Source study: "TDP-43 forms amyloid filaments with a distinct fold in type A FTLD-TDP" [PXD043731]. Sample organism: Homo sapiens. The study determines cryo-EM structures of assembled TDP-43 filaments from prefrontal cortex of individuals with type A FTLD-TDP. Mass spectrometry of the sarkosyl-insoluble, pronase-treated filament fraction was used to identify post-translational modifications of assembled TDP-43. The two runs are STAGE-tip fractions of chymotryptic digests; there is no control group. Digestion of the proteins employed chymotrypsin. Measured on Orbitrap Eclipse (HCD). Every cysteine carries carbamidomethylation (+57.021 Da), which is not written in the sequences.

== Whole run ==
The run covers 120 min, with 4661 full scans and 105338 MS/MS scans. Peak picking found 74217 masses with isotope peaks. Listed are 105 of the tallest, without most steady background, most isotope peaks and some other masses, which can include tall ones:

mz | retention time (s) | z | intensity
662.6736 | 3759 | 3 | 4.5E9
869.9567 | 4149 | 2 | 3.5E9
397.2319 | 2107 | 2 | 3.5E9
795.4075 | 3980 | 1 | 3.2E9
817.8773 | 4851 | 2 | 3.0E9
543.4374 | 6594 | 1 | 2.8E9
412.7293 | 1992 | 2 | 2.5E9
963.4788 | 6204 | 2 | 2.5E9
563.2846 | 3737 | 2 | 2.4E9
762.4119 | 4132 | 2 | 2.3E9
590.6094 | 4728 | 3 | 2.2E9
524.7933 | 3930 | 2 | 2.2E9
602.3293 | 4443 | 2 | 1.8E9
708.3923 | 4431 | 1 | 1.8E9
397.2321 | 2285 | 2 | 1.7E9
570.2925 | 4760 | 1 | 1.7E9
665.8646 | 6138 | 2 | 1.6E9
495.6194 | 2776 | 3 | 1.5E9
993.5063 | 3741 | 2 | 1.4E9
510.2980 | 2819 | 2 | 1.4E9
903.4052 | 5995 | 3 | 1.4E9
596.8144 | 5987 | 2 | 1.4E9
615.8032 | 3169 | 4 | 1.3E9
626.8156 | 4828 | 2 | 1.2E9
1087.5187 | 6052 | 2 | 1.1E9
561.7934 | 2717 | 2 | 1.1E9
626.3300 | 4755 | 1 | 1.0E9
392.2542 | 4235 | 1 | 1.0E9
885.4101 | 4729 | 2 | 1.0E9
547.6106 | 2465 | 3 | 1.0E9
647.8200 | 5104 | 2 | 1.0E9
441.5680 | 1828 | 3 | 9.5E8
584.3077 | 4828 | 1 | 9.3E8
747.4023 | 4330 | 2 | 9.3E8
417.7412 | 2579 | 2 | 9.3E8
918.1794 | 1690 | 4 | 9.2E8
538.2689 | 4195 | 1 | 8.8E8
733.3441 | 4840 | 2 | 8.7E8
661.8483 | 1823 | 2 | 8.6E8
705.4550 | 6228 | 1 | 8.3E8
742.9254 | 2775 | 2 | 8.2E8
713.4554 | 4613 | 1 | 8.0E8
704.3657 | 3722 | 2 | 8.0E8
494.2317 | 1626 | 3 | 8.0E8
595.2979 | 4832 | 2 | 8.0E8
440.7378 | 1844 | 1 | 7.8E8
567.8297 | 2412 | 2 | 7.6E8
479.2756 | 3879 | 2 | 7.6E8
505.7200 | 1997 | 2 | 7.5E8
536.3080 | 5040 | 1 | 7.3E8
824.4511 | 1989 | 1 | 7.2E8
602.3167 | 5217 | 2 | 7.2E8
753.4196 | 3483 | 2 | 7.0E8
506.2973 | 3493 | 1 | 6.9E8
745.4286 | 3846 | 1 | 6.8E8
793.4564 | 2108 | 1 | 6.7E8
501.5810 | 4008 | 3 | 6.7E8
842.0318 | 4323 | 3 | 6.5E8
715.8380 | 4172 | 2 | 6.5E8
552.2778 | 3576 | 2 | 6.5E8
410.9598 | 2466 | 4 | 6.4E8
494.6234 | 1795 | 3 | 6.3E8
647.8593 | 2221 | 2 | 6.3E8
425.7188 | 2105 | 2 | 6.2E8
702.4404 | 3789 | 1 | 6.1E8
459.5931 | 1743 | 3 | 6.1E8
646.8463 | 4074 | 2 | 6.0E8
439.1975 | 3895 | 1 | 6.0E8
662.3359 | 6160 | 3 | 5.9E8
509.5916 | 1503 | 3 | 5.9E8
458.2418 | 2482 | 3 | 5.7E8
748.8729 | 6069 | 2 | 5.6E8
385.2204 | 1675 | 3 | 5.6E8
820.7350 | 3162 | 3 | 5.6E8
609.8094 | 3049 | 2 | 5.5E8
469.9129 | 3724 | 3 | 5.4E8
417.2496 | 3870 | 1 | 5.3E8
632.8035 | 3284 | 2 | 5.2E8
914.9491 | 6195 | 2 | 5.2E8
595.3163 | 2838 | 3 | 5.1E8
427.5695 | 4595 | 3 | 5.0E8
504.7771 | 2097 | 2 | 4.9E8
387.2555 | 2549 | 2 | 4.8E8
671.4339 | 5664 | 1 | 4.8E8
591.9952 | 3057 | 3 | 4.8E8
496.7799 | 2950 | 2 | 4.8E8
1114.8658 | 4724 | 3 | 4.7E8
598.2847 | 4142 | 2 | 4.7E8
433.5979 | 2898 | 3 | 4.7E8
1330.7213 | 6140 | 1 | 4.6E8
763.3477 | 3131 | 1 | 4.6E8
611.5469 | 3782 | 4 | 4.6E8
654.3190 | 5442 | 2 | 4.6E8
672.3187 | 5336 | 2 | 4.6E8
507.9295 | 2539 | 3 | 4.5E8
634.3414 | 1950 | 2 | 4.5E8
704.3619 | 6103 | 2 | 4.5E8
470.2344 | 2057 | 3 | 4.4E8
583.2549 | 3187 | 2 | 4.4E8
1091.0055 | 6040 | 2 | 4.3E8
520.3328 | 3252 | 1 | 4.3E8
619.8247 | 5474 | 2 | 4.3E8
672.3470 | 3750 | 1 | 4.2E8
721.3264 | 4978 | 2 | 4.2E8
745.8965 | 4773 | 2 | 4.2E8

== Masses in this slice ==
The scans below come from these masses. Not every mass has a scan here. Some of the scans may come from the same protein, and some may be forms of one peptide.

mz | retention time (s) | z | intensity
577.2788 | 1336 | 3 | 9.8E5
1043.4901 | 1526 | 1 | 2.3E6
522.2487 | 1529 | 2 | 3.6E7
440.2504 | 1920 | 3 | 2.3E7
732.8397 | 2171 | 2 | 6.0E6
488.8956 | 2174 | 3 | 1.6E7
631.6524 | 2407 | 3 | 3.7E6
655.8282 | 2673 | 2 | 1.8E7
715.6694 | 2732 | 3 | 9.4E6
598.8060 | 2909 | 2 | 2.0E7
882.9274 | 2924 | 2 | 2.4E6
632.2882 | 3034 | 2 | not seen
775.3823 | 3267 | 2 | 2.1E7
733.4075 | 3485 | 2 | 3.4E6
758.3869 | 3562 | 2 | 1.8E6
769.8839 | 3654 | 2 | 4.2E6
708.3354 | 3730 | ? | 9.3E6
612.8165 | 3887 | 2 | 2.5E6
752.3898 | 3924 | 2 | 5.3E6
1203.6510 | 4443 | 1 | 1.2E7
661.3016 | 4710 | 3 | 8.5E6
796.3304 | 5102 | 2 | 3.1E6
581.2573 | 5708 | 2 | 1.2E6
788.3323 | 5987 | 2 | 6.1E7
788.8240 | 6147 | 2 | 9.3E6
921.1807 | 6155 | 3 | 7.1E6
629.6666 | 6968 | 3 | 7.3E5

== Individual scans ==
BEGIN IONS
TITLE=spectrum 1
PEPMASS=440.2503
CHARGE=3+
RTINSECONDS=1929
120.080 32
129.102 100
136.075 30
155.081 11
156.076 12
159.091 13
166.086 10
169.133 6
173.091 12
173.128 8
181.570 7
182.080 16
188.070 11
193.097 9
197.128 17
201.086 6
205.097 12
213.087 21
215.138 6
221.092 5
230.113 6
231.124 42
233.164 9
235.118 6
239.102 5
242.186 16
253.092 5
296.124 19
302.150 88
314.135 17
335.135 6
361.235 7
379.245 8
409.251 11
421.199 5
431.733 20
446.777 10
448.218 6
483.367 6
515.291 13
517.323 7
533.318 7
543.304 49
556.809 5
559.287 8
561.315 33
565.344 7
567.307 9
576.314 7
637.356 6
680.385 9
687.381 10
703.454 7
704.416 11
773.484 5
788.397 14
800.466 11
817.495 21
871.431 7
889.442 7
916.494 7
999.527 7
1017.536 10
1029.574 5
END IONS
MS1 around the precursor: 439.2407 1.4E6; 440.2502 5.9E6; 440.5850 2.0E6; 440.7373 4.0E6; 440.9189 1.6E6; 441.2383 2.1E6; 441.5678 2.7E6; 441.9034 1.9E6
Ion assignments:
242.186,b2+
483.367,b4+
703.454,b6+
817.495,b7+
409.251,b7++
1029.574,b9+
515.291,b9++
800.466,b7-NH3+
556.809,b10-H2O++
136.075,Imm-Y
Best hit: IKKIGYNPDTVA (85%); else something else (15%)
From: Elongation factor 1-alpha 1 (EEF1A1, P68104) (or a close relative)

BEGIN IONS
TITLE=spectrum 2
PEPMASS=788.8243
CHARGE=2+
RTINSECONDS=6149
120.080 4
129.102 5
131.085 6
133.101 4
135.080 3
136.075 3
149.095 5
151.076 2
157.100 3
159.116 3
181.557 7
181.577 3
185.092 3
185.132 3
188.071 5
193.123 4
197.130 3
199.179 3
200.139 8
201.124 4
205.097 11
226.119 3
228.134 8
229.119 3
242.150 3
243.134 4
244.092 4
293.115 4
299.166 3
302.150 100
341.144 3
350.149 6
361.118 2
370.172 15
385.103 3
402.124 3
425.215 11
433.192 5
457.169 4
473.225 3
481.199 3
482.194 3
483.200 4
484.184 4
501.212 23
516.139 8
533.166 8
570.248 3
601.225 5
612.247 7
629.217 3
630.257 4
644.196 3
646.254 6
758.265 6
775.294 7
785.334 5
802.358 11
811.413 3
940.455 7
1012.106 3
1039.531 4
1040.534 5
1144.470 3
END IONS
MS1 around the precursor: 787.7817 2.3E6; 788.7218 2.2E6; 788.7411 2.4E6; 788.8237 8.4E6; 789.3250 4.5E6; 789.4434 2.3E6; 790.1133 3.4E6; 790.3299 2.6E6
Ion assignments:
205.097,y1+
302.150,y2+
433.192,y3+
802.358,y7+
402.124,b4+
533.166,b5+
646.254,b6+
775.294,b7+
1144.470,b11+
785.334,y7-NH3+
385.103,b4-NH3+
516.139,b5-NH3+
629.217,b6-NH3+
758.265,b7-NH3+
185.092,internal PS
243.134,internal LE
361.118,internal DNM
370.172,internal PSAN
501.212,internal PSANM
Best hit: N[Deamidated]GDNMLEPSANMPW (50%); else NGDN[Deamidated]MLEPSANMPW (30%); else something else (20%)
Localization is not certain.
From: Elongation factor 1-alpha 1 (EEF1A1, P68104) (or a close relative), if the peptide is right

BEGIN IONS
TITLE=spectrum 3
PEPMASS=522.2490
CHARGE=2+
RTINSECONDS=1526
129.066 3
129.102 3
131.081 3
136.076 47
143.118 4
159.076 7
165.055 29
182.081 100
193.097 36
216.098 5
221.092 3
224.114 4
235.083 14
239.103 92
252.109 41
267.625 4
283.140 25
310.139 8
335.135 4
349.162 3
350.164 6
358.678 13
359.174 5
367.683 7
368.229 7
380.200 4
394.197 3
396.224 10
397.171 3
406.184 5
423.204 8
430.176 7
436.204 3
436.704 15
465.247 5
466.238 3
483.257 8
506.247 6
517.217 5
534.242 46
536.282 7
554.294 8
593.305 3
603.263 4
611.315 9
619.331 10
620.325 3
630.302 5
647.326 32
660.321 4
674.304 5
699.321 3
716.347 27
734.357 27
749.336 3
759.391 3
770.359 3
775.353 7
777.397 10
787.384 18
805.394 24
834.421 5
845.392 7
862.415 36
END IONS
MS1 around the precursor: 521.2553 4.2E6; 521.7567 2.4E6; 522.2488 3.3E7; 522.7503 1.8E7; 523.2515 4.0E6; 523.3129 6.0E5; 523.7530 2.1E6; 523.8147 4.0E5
Ion assignments:
182.081,y1+
239.103,y2+
310.139,y3+
397.171,y4+
252.109,b2+
349.162,b3+
406.184,b4+
534.242,b5+
267.625,b5++
647.326,b6+
734.357,b7+
367.683,b7++
805.394,b8+
862.415,b9+
221.092,y2-H2O+
235.083,b2-NH3+
517.217,b5-NH3+
630.302,b6-NH3+
716.347,b7-H2O+
358.678,b7-H2O++
787.384,b8-H2O+
394.197,b8-H2O++
845.392,b9-NH3+
224.114,a2+
506.247,a5+
619.331,a6+
777.397,a8+
834.421,a9+
129.066,internal AG
131.081,internal SA-CO
159.076,internal SA
216.098,internal SAG
283.140,internal PGQ
396.224,internal PGQI
483.257,internal PGQIS
554.294,internal PGQISA
136.076,Imm-Y
Best hit: NHPGQISAGY (99%)
From: Elongation factor 1-alpha 1 (EEF1A1, P68104) (or a close relative)

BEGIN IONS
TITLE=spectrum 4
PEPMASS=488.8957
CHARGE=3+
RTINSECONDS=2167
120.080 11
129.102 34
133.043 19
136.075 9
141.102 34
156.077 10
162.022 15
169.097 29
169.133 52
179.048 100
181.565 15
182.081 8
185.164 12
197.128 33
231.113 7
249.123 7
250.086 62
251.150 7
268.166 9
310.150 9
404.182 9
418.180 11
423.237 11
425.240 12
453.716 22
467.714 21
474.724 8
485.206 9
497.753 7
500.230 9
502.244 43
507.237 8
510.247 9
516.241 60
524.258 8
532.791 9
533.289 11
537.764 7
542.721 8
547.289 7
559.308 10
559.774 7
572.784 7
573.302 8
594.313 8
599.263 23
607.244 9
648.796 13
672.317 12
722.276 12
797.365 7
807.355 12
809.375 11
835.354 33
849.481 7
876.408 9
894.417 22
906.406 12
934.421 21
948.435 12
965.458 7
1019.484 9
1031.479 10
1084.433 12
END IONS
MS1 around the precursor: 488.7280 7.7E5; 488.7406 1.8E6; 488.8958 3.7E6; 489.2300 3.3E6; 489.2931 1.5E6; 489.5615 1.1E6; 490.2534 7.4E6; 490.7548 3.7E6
Ion assignments:
179.048,y1+
250.086,y2+
500.230,y4+
672.317,y6+
809.375,y7+
485.206,y8++
1084.433,y9+
542.721,y9++
599.263,y10++
648.796,y11++
169.097,b2+
268.166,b3+
894.417,b8+
965.458,b9+
876.408,b8-H2O+
141.102,a2+
310.150,internal HTA
423.237,internal TAHI
425.240,internal PVLD
133.043,Imm-C(cam)
Best hit: APVLDCHTAHIAC (99%)
From: Elongation factor 1-alpha 1 (EEF1A1, P68104)

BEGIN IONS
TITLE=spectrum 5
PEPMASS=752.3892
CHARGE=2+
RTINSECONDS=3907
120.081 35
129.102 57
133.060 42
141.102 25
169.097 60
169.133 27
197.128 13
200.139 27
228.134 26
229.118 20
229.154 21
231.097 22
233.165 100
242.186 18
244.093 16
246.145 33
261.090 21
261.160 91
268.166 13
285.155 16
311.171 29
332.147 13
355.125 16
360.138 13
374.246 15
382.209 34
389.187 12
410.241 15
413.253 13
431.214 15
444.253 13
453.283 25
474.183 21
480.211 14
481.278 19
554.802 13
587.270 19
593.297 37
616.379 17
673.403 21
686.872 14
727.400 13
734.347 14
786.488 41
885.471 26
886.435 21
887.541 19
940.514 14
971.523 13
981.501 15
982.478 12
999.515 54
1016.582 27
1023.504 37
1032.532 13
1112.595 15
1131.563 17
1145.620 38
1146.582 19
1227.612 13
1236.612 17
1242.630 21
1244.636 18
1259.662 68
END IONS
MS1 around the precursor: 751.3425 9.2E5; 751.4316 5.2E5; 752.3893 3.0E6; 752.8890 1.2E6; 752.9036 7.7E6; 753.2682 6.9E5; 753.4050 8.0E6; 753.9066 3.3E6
Ion assignments:
593.297,y5+
1023.504,y9+
1236.612,y11+
169.097,b2+
268.166,b3+
382.209,b4+
481.278,b5+
261.090,y2-H2O+
554.802,b11-H2O++
141.102,a2+
453.283,a5+
Best hit: APVNVTTEVKSVEM (85%); else something else (15%)
From: Elongation factor 1-alpha 1 (EEF1A1, P68104) (or a close relative)

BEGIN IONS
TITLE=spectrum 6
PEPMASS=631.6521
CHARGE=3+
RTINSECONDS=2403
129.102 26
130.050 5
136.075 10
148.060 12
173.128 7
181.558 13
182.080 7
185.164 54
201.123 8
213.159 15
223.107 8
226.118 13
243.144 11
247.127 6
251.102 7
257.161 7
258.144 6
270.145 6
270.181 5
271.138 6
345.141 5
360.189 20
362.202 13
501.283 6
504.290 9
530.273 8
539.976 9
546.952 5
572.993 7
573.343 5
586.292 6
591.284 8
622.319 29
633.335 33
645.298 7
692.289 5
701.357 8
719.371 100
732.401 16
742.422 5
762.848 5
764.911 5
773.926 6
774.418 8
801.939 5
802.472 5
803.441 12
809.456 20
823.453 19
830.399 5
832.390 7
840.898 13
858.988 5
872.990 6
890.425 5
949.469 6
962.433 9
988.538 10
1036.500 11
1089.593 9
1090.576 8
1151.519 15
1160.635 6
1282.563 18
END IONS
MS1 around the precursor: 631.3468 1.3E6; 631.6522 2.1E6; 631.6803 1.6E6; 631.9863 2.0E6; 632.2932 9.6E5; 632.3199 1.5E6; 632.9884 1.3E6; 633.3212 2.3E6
Ion assignments:
362.202,y3+
622.319,y5+
719.371,y6+
360.189,y6++
949.469,y8+
1036.500,y9+
1151.519,y10+
1282.563,y11+
762.848,y13++
840.898,y15++
890.425,y16++
213.159,b2+
270.181,b3+
742.422,b7+
129.102,y1-H2O+
257.161,y2-H2O+
258.144,y2-NH3+
701.357,y6-H2O+
830.399,y7-H2O+
832.390,y15-NH3++
185.164,a2+
223.107,internal YS-CO
243.144,internal NK
251.102,internal YS
271.138,internal GVN
136.075,Imm-Y
Best hit: IVGVNKMDSTEPPYSQK (99%)
From: Elongation factor 1-alpha 1 (EEF1A1, P68104) (or a close relative)

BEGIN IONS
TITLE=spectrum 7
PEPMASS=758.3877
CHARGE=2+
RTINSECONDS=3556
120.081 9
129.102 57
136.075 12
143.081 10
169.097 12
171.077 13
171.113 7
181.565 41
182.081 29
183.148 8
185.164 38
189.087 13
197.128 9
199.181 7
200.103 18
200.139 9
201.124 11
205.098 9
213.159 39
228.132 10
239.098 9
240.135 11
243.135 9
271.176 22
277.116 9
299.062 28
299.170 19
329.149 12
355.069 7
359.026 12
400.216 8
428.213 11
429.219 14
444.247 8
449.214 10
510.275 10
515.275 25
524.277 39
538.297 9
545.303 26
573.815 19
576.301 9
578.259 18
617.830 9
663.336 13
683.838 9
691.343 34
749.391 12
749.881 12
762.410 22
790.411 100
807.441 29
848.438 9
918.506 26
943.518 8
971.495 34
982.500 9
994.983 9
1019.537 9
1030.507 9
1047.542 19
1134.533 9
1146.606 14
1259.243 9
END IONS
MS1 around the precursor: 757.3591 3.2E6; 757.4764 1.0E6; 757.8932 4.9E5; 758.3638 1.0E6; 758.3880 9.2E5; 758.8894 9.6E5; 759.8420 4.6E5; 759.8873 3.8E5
Ion assignments:
182.081,y1+
449.214,b3+
578.259,b4+
691.343,b5+
790.411,b6+
918.506,b7+
1047.542,b8+
524.277,b8++
1146.606,b9+
573.815,b9++
1030.507,b8-NH3+
515.275,b8-H2O++
762.410,a6+
749.391,parent-H2O++
749.881,parent-NH3++
444.247,internal KEVS
136.075,Imm-Y
Best hit: RYEEIVKEVSTY (99%)
From: Elongation factor 1-alpha 1 (EEF1A1, P68104) (or a close relative)

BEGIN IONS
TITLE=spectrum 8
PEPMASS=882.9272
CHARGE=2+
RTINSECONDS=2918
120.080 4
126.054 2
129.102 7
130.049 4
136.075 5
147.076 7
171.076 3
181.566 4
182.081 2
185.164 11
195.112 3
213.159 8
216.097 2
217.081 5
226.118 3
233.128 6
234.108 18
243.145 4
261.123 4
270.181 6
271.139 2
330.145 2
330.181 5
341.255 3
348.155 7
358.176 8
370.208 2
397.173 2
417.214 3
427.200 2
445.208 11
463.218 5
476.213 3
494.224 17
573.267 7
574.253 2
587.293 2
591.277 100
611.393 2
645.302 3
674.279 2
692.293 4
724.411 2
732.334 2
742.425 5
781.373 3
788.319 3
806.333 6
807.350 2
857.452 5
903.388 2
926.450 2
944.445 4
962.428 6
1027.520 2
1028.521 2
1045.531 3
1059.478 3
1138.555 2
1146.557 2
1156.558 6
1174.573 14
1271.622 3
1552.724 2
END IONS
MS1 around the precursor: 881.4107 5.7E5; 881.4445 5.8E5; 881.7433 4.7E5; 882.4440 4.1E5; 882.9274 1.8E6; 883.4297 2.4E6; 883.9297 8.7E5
Relative to scan 6, the neutral mass is about 128.09 Da lighter. The peaks in common include that scan's b2+, b3+ and b7+. Shifted by that mass: scan 6's y3+ to 234.108 (y2+ here), y5+ to 494.224 (y4+ here), y6+ to 591.277 (y5+ here).
Ion assignments:
147.076,y1+
234.108,y2+
397.173,y3+
494.224,y4+
591.277,y5+
213.159,b2+
270.181,b3+
742.425,b7+
857.452,b8+
1045.531,b10+
1174.573,b11+
1271.622,b12+
130.049,y1-NH3+
216.097,y2-H2O+
217.081,y2-NH3+
476.213,y4-H2O+
573.267,y5-H2O+
574.253,y5-NH3+
724.411,b7-H2O+
1027.520,b10-H2O+
1156.558,b11-H2O+
185.164,a2+
195.112,internal PP
233.128,internal PY-CO
243.145,internal NK
261.123,internal PY
271.139,internal GVN
330.145,internal PYS-H2O
348.155,internal PYS
358.176,internal PPY
370.208,internal VGVN
445.208,internal PPYS
136.075,Imm-Y
1028.521,b10-H2O+ iso1
Best hit: IVGVNKMDSTEPPYSQ (99%)
From: Elongation factor 1-alpha 1 (EEF1A1, P68104) (or a close relative)

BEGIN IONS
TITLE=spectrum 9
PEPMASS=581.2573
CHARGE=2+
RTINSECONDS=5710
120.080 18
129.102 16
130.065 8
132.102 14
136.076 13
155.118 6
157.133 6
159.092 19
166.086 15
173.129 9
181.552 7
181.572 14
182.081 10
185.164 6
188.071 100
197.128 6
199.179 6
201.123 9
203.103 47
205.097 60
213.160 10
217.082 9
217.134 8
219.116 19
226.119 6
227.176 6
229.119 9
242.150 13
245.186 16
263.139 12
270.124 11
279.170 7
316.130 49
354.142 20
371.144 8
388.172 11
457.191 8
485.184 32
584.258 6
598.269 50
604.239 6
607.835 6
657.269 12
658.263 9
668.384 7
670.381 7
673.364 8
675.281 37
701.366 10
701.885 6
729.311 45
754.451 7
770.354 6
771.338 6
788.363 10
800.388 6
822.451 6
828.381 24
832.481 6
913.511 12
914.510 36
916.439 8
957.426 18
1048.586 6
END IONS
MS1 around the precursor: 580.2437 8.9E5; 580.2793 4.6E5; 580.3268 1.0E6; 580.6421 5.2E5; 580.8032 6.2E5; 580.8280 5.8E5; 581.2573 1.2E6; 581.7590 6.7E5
Ion assignments:
205.097,y1+
217.082,b2+
354.142,b3+
485.184,b4+
598.269,b5+
729.311,b6+
828.381,b7+
957.426,b8+
316.130,y2-H2O+
457.191,a4+
800.388,a7+
159.092,Imm-W
Best hit: TDHMLMVEW (99%)
From: Branched-chain-amino-acid aminotransferase, mitochondrial (BCAT2, O15382)

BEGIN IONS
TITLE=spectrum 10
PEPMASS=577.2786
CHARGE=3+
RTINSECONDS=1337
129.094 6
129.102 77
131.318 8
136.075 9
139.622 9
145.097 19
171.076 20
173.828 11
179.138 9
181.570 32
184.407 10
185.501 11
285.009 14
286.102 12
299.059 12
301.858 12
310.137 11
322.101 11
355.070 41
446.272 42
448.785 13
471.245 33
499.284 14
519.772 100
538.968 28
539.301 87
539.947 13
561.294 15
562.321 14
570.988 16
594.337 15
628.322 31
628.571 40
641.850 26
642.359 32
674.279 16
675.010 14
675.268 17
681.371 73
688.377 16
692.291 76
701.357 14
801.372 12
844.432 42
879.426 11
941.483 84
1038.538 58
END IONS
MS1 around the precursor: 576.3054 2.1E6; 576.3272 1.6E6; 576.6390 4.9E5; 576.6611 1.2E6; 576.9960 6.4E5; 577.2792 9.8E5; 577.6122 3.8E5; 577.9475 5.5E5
Ion assignments:
594.337,y4+
681.371,y5+
844.432,y6+
941.483,y7+
471.245,y7++
1038.538,y8+
519.772,y8++
801.372,y13++
692.291,b6+
674.279,b6-H2O+
675.268,b6-NH3+
136.075,Imm-Y
Best hit: KMDSTEPPYSQKRY (90%)
From: Elongation factor 1-alpha 1 (EEF1A1, P68104) (or a close relative)

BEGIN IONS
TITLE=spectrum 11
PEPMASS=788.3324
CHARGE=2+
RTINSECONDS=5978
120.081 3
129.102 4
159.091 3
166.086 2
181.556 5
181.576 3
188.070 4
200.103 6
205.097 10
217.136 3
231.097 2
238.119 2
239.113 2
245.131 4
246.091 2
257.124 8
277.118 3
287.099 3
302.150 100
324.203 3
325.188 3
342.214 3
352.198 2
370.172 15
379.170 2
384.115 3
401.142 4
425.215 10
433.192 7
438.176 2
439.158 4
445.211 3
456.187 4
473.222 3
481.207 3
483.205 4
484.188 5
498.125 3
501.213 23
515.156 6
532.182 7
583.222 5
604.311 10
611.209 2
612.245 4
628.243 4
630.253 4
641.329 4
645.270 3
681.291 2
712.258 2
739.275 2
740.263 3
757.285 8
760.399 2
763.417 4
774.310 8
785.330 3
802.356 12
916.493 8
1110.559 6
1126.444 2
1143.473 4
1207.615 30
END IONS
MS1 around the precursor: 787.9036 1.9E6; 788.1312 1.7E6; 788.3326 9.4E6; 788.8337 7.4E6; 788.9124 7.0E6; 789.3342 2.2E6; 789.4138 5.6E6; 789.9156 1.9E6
Ion assignments:
205.097,y1+
302.150,y2+
433.192,y3+
802.356,y7+
287.099,b3+
401.142,b4+
532.182,b5+
645.270,b6+
774.310,b7+
1143.473,b11+
785.330,y7-NH3+
384.115,b4-NH3+
515.156,b5-NH3+
628.243,b6-NH3+
757.285,b7-NH3+
1126.444,b11-NH3+
217.136,internal ML-CO
245.131,internal ML
246.091,internal NM
370.172,internal PSAN
501.213,internal PSANM
159.091,Imm-W
Best hit: NGDNMLEPSANMPW (99%)
From: Elongation factor 1-alpha 1 (EEF1A1, P68104) (or a close relative)
Likely interfering peptide: QAGLPPYSPVFKSW (2+, m/z 788.91): b2+ 200.103, b3+ 257.124, y6+ 763.417, y9+ 1110.559, y10+ 1207.615

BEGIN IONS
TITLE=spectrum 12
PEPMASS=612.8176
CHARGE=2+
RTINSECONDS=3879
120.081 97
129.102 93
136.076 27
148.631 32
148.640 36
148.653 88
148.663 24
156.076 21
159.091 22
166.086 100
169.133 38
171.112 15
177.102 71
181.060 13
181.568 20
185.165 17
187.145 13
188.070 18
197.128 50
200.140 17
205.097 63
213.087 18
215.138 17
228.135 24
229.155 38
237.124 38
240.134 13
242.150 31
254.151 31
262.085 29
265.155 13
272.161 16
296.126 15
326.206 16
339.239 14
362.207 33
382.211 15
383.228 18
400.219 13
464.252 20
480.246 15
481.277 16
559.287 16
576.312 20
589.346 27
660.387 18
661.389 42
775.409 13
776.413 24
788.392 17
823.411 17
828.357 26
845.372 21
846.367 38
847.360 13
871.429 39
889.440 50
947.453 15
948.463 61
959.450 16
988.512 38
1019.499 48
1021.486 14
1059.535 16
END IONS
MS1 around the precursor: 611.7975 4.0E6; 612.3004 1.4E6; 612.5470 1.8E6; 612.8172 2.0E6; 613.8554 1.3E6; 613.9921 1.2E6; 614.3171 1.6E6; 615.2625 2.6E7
Ion assignments:
166.086,y1+
237.124,y2+
576.312,b5+
788.392,b7+
889.440,b8+
988.512,b9+
1059.535,b10+
559.287,b5-NH3+
871.429,b8-H2O+
254.151,internal TVA-H2O
272.161,internal TVA
120.081,Imm-F
136.076,Imm-Y
Best hit: KIGYNPDTVAF (99%)
From: Elongation factor 1-alpha 1 (EEF1A1, P68104) (or a close relative)

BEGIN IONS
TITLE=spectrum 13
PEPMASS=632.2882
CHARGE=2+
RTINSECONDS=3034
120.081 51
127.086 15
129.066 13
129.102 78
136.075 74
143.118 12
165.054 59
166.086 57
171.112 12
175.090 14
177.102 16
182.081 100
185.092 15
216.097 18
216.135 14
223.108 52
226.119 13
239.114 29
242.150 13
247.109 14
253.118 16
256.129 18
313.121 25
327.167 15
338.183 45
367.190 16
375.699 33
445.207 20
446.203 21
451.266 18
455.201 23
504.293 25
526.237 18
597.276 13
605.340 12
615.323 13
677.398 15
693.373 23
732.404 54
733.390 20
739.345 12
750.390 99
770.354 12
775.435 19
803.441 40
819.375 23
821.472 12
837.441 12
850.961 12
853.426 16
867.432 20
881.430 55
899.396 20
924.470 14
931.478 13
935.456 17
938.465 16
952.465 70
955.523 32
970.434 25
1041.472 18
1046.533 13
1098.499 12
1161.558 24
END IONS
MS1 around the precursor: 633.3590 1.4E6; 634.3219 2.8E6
Ion assignments:
166.086,y1+
223.108,y2+
819.375,y8+
216.135,b2+
445.207,b4+
770.354,b7+
899.396,b8+
970.434,b9+
1041.472,b10+
1098.499,b11+
120.081,Imm-F
Best hit: SKNDPPMEAAGF (99%)
From: Elongation factor 1-alpha 1 (EEF1A1, P68104) (or a close relative)

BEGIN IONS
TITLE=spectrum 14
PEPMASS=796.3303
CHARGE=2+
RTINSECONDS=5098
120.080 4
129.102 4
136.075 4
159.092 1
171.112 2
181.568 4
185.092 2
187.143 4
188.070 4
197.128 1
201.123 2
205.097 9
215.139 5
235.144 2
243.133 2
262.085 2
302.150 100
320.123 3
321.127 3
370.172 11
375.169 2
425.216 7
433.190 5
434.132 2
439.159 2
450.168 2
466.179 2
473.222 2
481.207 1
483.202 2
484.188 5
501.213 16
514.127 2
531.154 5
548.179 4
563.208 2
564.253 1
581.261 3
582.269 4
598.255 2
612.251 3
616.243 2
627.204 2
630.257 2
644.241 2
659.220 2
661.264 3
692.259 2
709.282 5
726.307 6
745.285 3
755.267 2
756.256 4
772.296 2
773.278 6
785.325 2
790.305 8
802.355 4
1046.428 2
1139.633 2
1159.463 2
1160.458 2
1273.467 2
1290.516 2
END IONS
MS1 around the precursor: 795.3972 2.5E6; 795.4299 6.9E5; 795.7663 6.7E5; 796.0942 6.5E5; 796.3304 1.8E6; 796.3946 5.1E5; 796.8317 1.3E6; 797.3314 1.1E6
Relative to scan 11, this peptide measures about 16.00 Da heavier. Shared peaks include scan 11's y1+, y2+, y3+ and y7+. Shifted by that mass: scan 11's b5+ to 548.179, b6+ to 661.264, b7+ to 790.305, b11+ to 1159.463.
Ion assignments:
205.097,y1+
302.150,y2+
433.190,y3+
802.355,y7+
548.179,b5+
661.264,b6+
790.305,b7+
1159.463,b11+
1290.516,b12+
785.325,y7-NH3+
531.154,b5-NH3+
644.241,b6-NH3+
726.307,b7-CH4SO+
772.296,b7-H2O+
773.278,b7-NH3+
1273.467,b12-NH3+
185.092,internal PS
215.139,internal LE-CO
243.133,internal LE
262.085,internal NM[Oxidation]
370.172,internal PSAN
375.169,internal NM[Oxidation]L
434.132,internal GDNM[Oxidation]
501.213,internal PSANM
159.092,Imm-W
1160.458,b11+ iso1
Best hit: NGDNM[Oxidation]LEPSANMPW (90%)
From: Elongation factor 1-alpha 1 (EEF1A1, P68104) (or a close relative)

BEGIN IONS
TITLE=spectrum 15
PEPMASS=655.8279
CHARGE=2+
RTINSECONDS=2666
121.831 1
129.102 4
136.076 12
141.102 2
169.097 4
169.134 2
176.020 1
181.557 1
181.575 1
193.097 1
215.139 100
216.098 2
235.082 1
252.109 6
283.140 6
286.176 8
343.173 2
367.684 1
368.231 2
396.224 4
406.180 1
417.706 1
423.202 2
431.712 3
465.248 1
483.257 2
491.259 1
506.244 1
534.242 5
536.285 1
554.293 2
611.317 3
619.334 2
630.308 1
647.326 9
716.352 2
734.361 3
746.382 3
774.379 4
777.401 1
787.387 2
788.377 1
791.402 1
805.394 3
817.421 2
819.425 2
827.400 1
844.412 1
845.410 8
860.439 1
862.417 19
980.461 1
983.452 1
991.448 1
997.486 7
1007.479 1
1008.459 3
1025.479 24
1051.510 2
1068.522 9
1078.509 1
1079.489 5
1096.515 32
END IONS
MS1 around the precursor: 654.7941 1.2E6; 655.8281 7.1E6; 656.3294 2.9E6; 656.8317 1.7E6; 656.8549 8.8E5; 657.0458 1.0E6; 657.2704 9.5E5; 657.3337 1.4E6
Relative to scan 3, this peptide measures about 267.16 Da heavier. Recurring here: scan 3's b2+, b4+, b5+, b6+, b7+, b7++, b8+ and b9+.
Ion assignments:
215.139,y2+
286.176,y3+
252.109,b2+
406.180,b4+
534.242,b5+
647.326,b6+
734.361,b7+
367.684,b7++
805.394,b8+
862.417,b9+
431.712,b9++
1025.479,b10+
1096.515,b11+
235.082,b2-NH3+
716.352,b7-H2O+
787.387,b8-H2O+
844.412,b9-H2O+
423.202,b9-NH3++
1008.459,b10-NH3+
1078.509,b11-H2O+
1079.489,b11-NH3+
506.244,a5+
619.334,a6+
777.401,a8+
997.486,a10+
1068.522,a11+
141.102,internal AP-CO
169.097,internal AP
216.098,internal SAG
283.140,internal PGQ
396.224,internal PGQI
483.257,internal PGQIS
554.293,internal PGQISA
136.076,Imm-Y
Best hit: NHPGQISAGYAPV (99%)
From: Elongation factor 1-alpha 1 (EEF1A1, P68104) (or a close relative)

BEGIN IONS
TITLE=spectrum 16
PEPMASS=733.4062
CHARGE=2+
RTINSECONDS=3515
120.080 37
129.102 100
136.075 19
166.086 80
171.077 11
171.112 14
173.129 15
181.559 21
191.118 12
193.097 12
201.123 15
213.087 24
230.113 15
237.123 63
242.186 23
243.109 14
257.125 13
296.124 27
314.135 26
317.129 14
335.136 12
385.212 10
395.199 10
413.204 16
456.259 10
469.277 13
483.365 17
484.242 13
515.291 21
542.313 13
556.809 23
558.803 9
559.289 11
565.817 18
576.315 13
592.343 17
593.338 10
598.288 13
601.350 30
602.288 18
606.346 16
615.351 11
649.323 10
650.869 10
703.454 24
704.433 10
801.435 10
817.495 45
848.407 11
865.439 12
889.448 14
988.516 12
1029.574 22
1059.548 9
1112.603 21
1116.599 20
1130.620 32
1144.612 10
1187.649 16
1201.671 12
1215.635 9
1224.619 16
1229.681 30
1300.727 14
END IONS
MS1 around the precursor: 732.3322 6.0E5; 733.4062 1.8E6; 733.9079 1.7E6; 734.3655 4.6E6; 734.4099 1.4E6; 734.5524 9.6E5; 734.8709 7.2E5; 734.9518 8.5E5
Relative to scan 1, this peptide measures about 147.07 Da heavier. The peaks in common include scan 1's b2+, b4+, b6+, b7+, b9+ and b9++.
Ion assignments:
166.086,y1+
237.123,y2+
649.323,y6+
1224.619,y11+
242.186,b2+
483.365,b4+
703.454,b6+
817.495,b7+
1029.574,b9+
515.291,b9++
1130.620,b10+
565.817,b10++
1229.681,b11+
615.351,b11++
1300.727,b12+
650.869,b12++
1112.603,b10-H2O+
556.809,b10-H2O++
606.346,b11-H2O++
171.112,internal IG
173.129,internal TV-CO
201.123,internal TV
213.087,internal PD
296.124,internal PDT-H2O
314.135,internal PDT
335.136,internal GYN
413.204,internal PDTV
484.242,internal PDTVA
120.080,Imm-F
136.075,Imm-Y
Best hit: IKKIGYNPDTVAF (99%)
From: Elongation factor 1-alpha 1 (EEF1A1, P68104) (or a close relative)

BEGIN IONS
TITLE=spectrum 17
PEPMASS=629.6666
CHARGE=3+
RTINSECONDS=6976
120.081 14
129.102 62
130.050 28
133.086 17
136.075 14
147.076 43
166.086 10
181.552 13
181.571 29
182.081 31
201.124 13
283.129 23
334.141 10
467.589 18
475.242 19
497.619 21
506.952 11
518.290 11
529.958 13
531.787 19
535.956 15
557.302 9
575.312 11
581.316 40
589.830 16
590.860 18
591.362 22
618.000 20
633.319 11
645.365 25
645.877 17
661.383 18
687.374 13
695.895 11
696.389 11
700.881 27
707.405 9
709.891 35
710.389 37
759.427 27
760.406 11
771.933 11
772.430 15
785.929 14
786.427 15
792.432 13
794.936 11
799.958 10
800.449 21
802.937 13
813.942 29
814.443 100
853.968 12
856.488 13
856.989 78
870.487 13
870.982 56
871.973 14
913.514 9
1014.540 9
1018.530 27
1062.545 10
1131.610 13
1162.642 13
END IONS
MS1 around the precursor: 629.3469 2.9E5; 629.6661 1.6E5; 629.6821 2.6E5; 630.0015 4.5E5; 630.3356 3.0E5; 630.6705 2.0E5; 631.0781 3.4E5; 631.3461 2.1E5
Against scan 7, the neutral mass is about 371.22 Da heavier. Shared peaks include scan 7's y1+. Moved by the same mass, divided by the ion's charge: that scan's b5+ to 1062.545 (b8+ here), b8++ to 709.891 (b11++ here), b9++ to 759.427 (b12++ here).
Ion assignments:
182.081,y1+
283.129,y2+
475.242,b7++
1062.545,b8+
531.787,b8++
581.316,b9++
645.365,b10++
709.891,b11++
759.427,b12++
802.937,b13++
700.881,b11-H2O++
136.075,Imm-Y
710.389,b11++ iso1
Best hit: SQKR[Dimethyl]YEEIVKEVSTY (60%); else SQK[Dimethyl]RYEEIVKEVSTY (25%); else something else (15%)
Localization is not certain.
From: Elongation factor 1-alpha 1 (EEF1A1, P68104) (or a close relative)

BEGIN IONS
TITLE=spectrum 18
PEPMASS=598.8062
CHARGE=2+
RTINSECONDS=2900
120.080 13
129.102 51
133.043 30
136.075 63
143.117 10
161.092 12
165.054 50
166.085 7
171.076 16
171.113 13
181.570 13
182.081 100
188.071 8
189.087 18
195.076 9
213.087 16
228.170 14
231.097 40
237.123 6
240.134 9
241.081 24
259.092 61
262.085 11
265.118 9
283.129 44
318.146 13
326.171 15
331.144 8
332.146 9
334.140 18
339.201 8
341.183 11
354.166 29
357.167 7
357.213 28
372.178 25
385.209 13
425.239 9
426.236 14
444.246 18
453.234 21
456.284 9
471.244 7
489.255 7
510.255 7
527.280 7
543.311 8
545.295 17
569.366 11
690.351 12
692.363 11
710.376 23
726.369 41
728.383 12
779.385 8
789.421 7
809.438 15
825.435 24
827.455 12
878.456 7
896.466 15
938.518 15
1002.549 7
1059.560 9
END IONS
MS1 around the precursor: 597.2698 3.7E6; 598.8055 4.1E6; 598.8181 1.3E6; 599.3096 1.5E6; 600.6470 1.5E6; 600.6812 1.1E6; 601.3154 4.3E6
Compared with scan 7, the neutral mass is about 319.16 Da lighter. Shared peaks include that scan's y1+. Shifted by that mass: scan 7's b4+ to 259.092 (b2+ here), b5+ to 372.178 (b3+ here), b6+ to 471.244 (b4+ here), b8+ to 728.383 (b6+ here), b9+ to 827.455 (b7+ here).
Ion assignments:
182.081,y1+
283.129,y2+
726.369,y6+
825.435,y7+
938.518,y8+
259.092,b2+
372.178,b3+
471.244,b4+
728.383,b6+
827.455,b7+
265.118,y2-H2O+
241.081,b2-H2O+
354.166,b3-H2O+
453.234,b4-H2O+
710.376,b6-H2O+
809.438,b7-H2O+
896.466,b8-H2O+
231.097,a2+
161.092,internal ST-CO
171.076,internal ST-H2O
189.087,internal ST
228.170,internal VK
339.201,internal VKE-H2O
357.213,internal VKE
444.246,internal KEVS
456.284,internal VKEV
136.075,Imm-Y
Best hit: EEIVKEVSTY (99%)
From: Elongation factor 1-alpha 1 (EEF1A1, P68104) (or a close relative)

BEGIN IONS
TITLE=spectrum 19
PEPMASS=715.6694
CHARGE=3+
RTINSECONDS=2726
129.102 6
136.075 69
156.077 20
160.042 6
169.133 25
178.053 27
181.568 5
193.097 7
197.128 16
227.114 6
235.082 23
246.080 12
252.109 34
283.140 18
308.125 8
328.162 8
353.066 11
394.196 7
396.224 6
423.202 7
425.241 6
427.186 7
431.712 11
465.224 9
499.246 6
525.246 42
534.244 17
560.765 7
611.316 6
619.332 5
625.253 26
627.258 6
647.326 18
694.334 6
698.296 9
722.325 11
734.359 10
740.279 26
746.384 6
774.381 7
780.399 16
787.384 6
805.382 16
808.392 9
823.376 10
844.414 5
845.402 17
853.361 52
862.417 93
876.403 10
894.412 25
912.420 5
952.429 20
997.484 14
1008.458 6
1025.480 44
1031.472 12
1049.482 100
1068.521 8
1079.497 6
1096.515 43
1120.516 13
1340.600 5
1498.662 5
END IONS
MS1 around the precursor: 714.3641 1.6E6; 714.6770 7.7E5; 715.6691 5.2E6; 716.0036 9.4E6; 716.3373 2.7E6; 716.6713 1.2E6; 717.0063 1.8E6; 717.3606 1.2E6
Compared with scan 15, this peptide measures about 834.35 Da heavier. Shared peaks include that scan's b2+, b5+, b6+, b7+, b9+, b9++, b10+ and b11+. Shifted by that mass: scan 15's y2+ to 1049.482 (y9+ here), y3+ to 1120.516 (y10+ here).
Ion assignments:
156.077,y1+
227.114,y2+
328.162,y3+
465.224,y4+
625.253,y5+
740.279,y6+
853.361,y7+
427.186,y7++
952.429,y8+
1049.482,y9+
525.246,y9++
1120.516,y10+
560.765,y10++
1340.600,y12+
1498.662,y14+
252.109,b2+
534.244,b5+
647.326,b6+
734.359,b7+
862.417,b9+
431.712,b9++
1025.480,b10+
1096.515,b11+
1031.472,y9-H2O+
235.082,b2-NH3+
787.384,b8-H2O+
394.196,b8-H2O++
844.414,b9-H2O+
423.202,b9-NH3++
1008.458,b10-NH3+
1079.497,b11-NH3+
619.332,a6+
997.484,a10+
1068.521,a11+
169.133,internal PV-CO
197.128,internal PV
283.140,internal PGQ
396.224,internal PGQI
425.241,internal PVLD
722.325,internal PVLDCH
136.075,Imm-Y
Best hit: NHPGQISAGYAPVLDCHTAH (99%)
From: Elongation factor 1-alpha 1 (EEF1A1, P68104)

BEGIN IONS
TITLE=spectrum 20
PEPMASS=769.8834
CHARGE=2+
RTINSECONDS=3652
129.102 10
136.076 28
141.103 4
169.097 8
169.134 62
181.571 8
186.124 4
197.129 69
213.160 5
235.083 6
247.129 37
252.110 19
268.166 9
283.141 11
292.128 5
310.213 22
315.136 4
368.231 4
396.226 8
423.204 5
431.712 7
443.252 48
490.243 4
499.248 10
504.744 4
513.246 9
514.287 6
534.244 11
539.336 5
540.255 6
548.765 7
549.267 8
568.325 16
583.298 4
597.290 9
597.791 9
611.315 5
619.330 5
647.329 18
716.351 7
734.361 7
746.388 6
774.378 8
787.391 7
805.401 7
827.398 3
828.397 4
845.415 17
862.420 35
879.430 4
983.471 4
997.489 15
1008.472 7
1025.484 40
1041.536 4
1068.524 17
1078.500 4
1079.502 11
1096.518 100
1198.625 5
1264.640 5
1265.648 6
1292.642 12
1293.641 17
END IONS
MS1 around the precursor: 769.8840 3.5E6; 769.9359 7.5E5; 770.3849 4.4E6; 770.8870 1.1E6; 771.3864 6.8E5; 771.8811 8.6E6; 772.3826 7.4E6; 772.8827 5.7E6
Relative to scan 15, the neutral mass is about 228.11 Da heavier. The peaks in common include that scan's b5+, b6+, b7+, b8+, b9+, b9++, b10+ and b11+. Shifted by that mass: that scan's y2+ to 443.252 (y4+ here), y3+ to 514.287 (y5+ here).
Ion assignments:
247.129,y2+
443.252,y4+
514.287,y5+
252.110,b2+
534.244,b5+
647.329,b6+
734.361,b7+
805.401,b8+
862.420,b9+
431.712,b9++
1025.484,b10+
513.246,b10++
1096.518,b11+
548.765,b11++
597.290,b12++
1292.642,b13+
235.083,b2-NH3+
716.351,b7-H2O+
787.391,b8-H2O+
423.204,b9-NH3++
1079.502,b11-NH3+
540.255,b11-NH3++
619.330,a6+
997.489,a10+
1068.524,a11+
141.103,internal AP-CO
169.097,internal AP
169.134,internal PV-CO
197.129,internal PV
213.160,internal VL
268.166,internal APV
283.141,internal PGQ
292.128,internal AGY
310.213,internal PVL
396.226,internal PGQI
136.076,Imm-Y
549.267,b11++ iso1
597.791,b12++ iso1
1293.641,b13+ iso1
Best hit: NHPGQISAGYAPVLD (99%)
From: Elongation factor 1-alpha 1 (EEF1A1, P68104) (or a close relative)

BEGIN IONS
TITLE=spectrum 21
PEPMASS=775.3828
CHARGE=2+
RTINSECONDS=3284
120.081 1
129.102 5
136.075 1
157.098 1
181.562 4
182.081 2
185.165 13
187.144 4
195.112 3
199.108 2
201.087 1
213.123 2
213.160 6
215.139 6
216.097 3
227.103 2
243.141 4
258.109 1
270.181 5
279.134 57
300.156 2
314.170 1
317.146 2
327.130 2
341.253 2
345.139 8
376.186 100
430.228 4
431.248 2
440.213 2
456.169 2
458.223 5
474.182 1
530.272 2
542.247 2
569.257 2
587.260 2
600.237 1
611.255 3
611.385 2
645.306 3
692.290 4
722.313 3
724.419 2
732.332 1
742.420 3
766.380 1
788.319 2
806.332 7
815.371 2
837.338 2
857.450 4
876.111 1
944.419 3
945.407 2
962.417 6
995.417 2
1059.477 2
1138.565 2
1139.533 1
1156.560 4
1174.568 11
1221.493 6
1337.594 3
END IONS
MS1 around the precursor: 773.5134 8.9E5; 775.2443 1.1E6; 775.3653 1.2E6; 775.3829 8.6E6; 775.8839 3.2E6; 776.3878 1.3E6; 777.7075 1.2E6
Compared with scan 8, the neutral mass is about 215.09 Da lighter. Shared peaks include scan 8's b2+, b3+, b7+, b8+ and b11+. Moved by the same mass: that scan's y3+ to 182.081 (y1+ here), y4+ to 279.134 (y2+ here), y5+ to 376.186 (y3+ here).
Ion assignments:
182.081,y1+
279.134,y2+
376.186,y3+
1337.594,y12+
213.160,b2+
270.181,b3+
611.385,b6+
742.420,b7+
857.450,b8+
1174.568,b11+
724.419,b7-H2O+
1156.560,b11-H2O+
185.165,a2+
766.380,parent-H2O++
129.102,internal VG-CO
157.098,internal VG
195.112,internal PP
199.108,internal EP-CO
227.103,internal EP
136.075,Imm-Y
Best hit: IVGVNKMDSTEPPY (99%)
From: Elongation factor 1-alpha 1 (EEF1A1, P68104) (or a close relative)

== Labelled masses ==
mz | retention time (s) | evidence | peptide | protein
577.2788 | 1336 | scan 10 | KMDSTEPPYSQKRY | EEF1A1 (or a close relative)
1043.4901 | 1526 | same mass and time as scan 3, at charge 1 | NHPGQISAGY | EEF1A1 (or a close relative)
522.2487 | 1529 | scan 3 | NHPGQISAGY | EEF1A1 (or a close relative)
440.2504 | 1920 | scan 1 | IKKIGYNPDTVA | EEF1A1 (or a close relative)
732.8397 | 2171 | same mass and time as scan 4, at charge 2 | APVLDCHTAHIAC | EEF1A1
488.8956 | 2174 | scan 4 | APVLDCHTAHIAC | EEF1A1
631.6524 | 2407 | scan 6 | IVGVNKMDSTEPPYSQK | EEF1A1 (or a close relative)
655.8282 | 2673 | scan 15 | NHPGQISAGYAPV | EEF1A1 (or a close relative)
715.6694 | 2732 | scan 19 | NHPGQISAGYAPVLDCHTAH | EEF1A1
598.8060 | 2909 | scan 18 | EEIVKEVSTY | EEF1A1 (or a close relative)
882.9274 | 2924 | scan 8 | IVGVNKMDSTEPPYSQ | EEF1A1 (or a close relative)
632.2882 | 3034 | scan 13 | SKNDPPMEAAGF | EEF1A1 (or a close relative)
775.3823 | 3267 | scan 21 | IVGVNKMDSTEPPY | EEF1A1 (or a close relative)
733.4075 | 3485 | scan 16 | IKKIGYNPDTVAF | EEF1A1 (or a close relative)
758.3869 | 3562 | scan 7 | RYEEIVKEVSTY | EEF1A1 (or a close relative)
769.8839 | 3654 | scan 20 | NHPGQISAGYAPVLD | EEF1A1 (or a close relative)
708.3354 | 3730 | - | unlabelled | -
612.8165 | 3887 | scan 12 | KIGYNPDTVAF | EEF1A1 (or a close relative)
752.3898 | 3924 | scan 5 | APVNVTTEVKSVEM | EEF1A1 (or a close relative)
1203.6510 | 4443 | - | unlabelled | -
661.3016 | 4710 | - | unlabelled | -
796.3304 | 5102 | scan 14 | NGDNM[Oxidation]LEPSANMPW | EEF1A1 (or a close relative)
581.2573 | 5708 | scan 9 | TDHMLMVEW | BCAT2
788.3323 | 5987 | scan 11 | NGDNMLEPSANMPW | EEF1A1 (or a close relative)
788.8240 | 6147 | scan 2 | N[Deamidated]GDNMLEPSANMPW (only a guess) | EEF1A1 (or a close relative), if the peptide is right
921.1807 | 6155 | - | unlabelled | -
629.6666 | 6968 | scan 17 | SQKR[Dimethyl]YEEIVKEVSTY (site uncertain) | EEF1A1 (or a close relative)

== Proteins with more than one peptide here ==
- Scans 1, 3, 4, 5, 6, 7, 8, 10, 11, 12, 13, 14, 15, 16, 17, 18, 19, 20 and 21: 18 peptides of Elongation factor 1-alpha 1 (EEF1A1, P68104). These scans cover residues 149-190, 197-210, 281-294, 329-340 and 348-370 of its 462 residues. 16 of the peptides could also come from a close relative. Scan 2 may belong here too.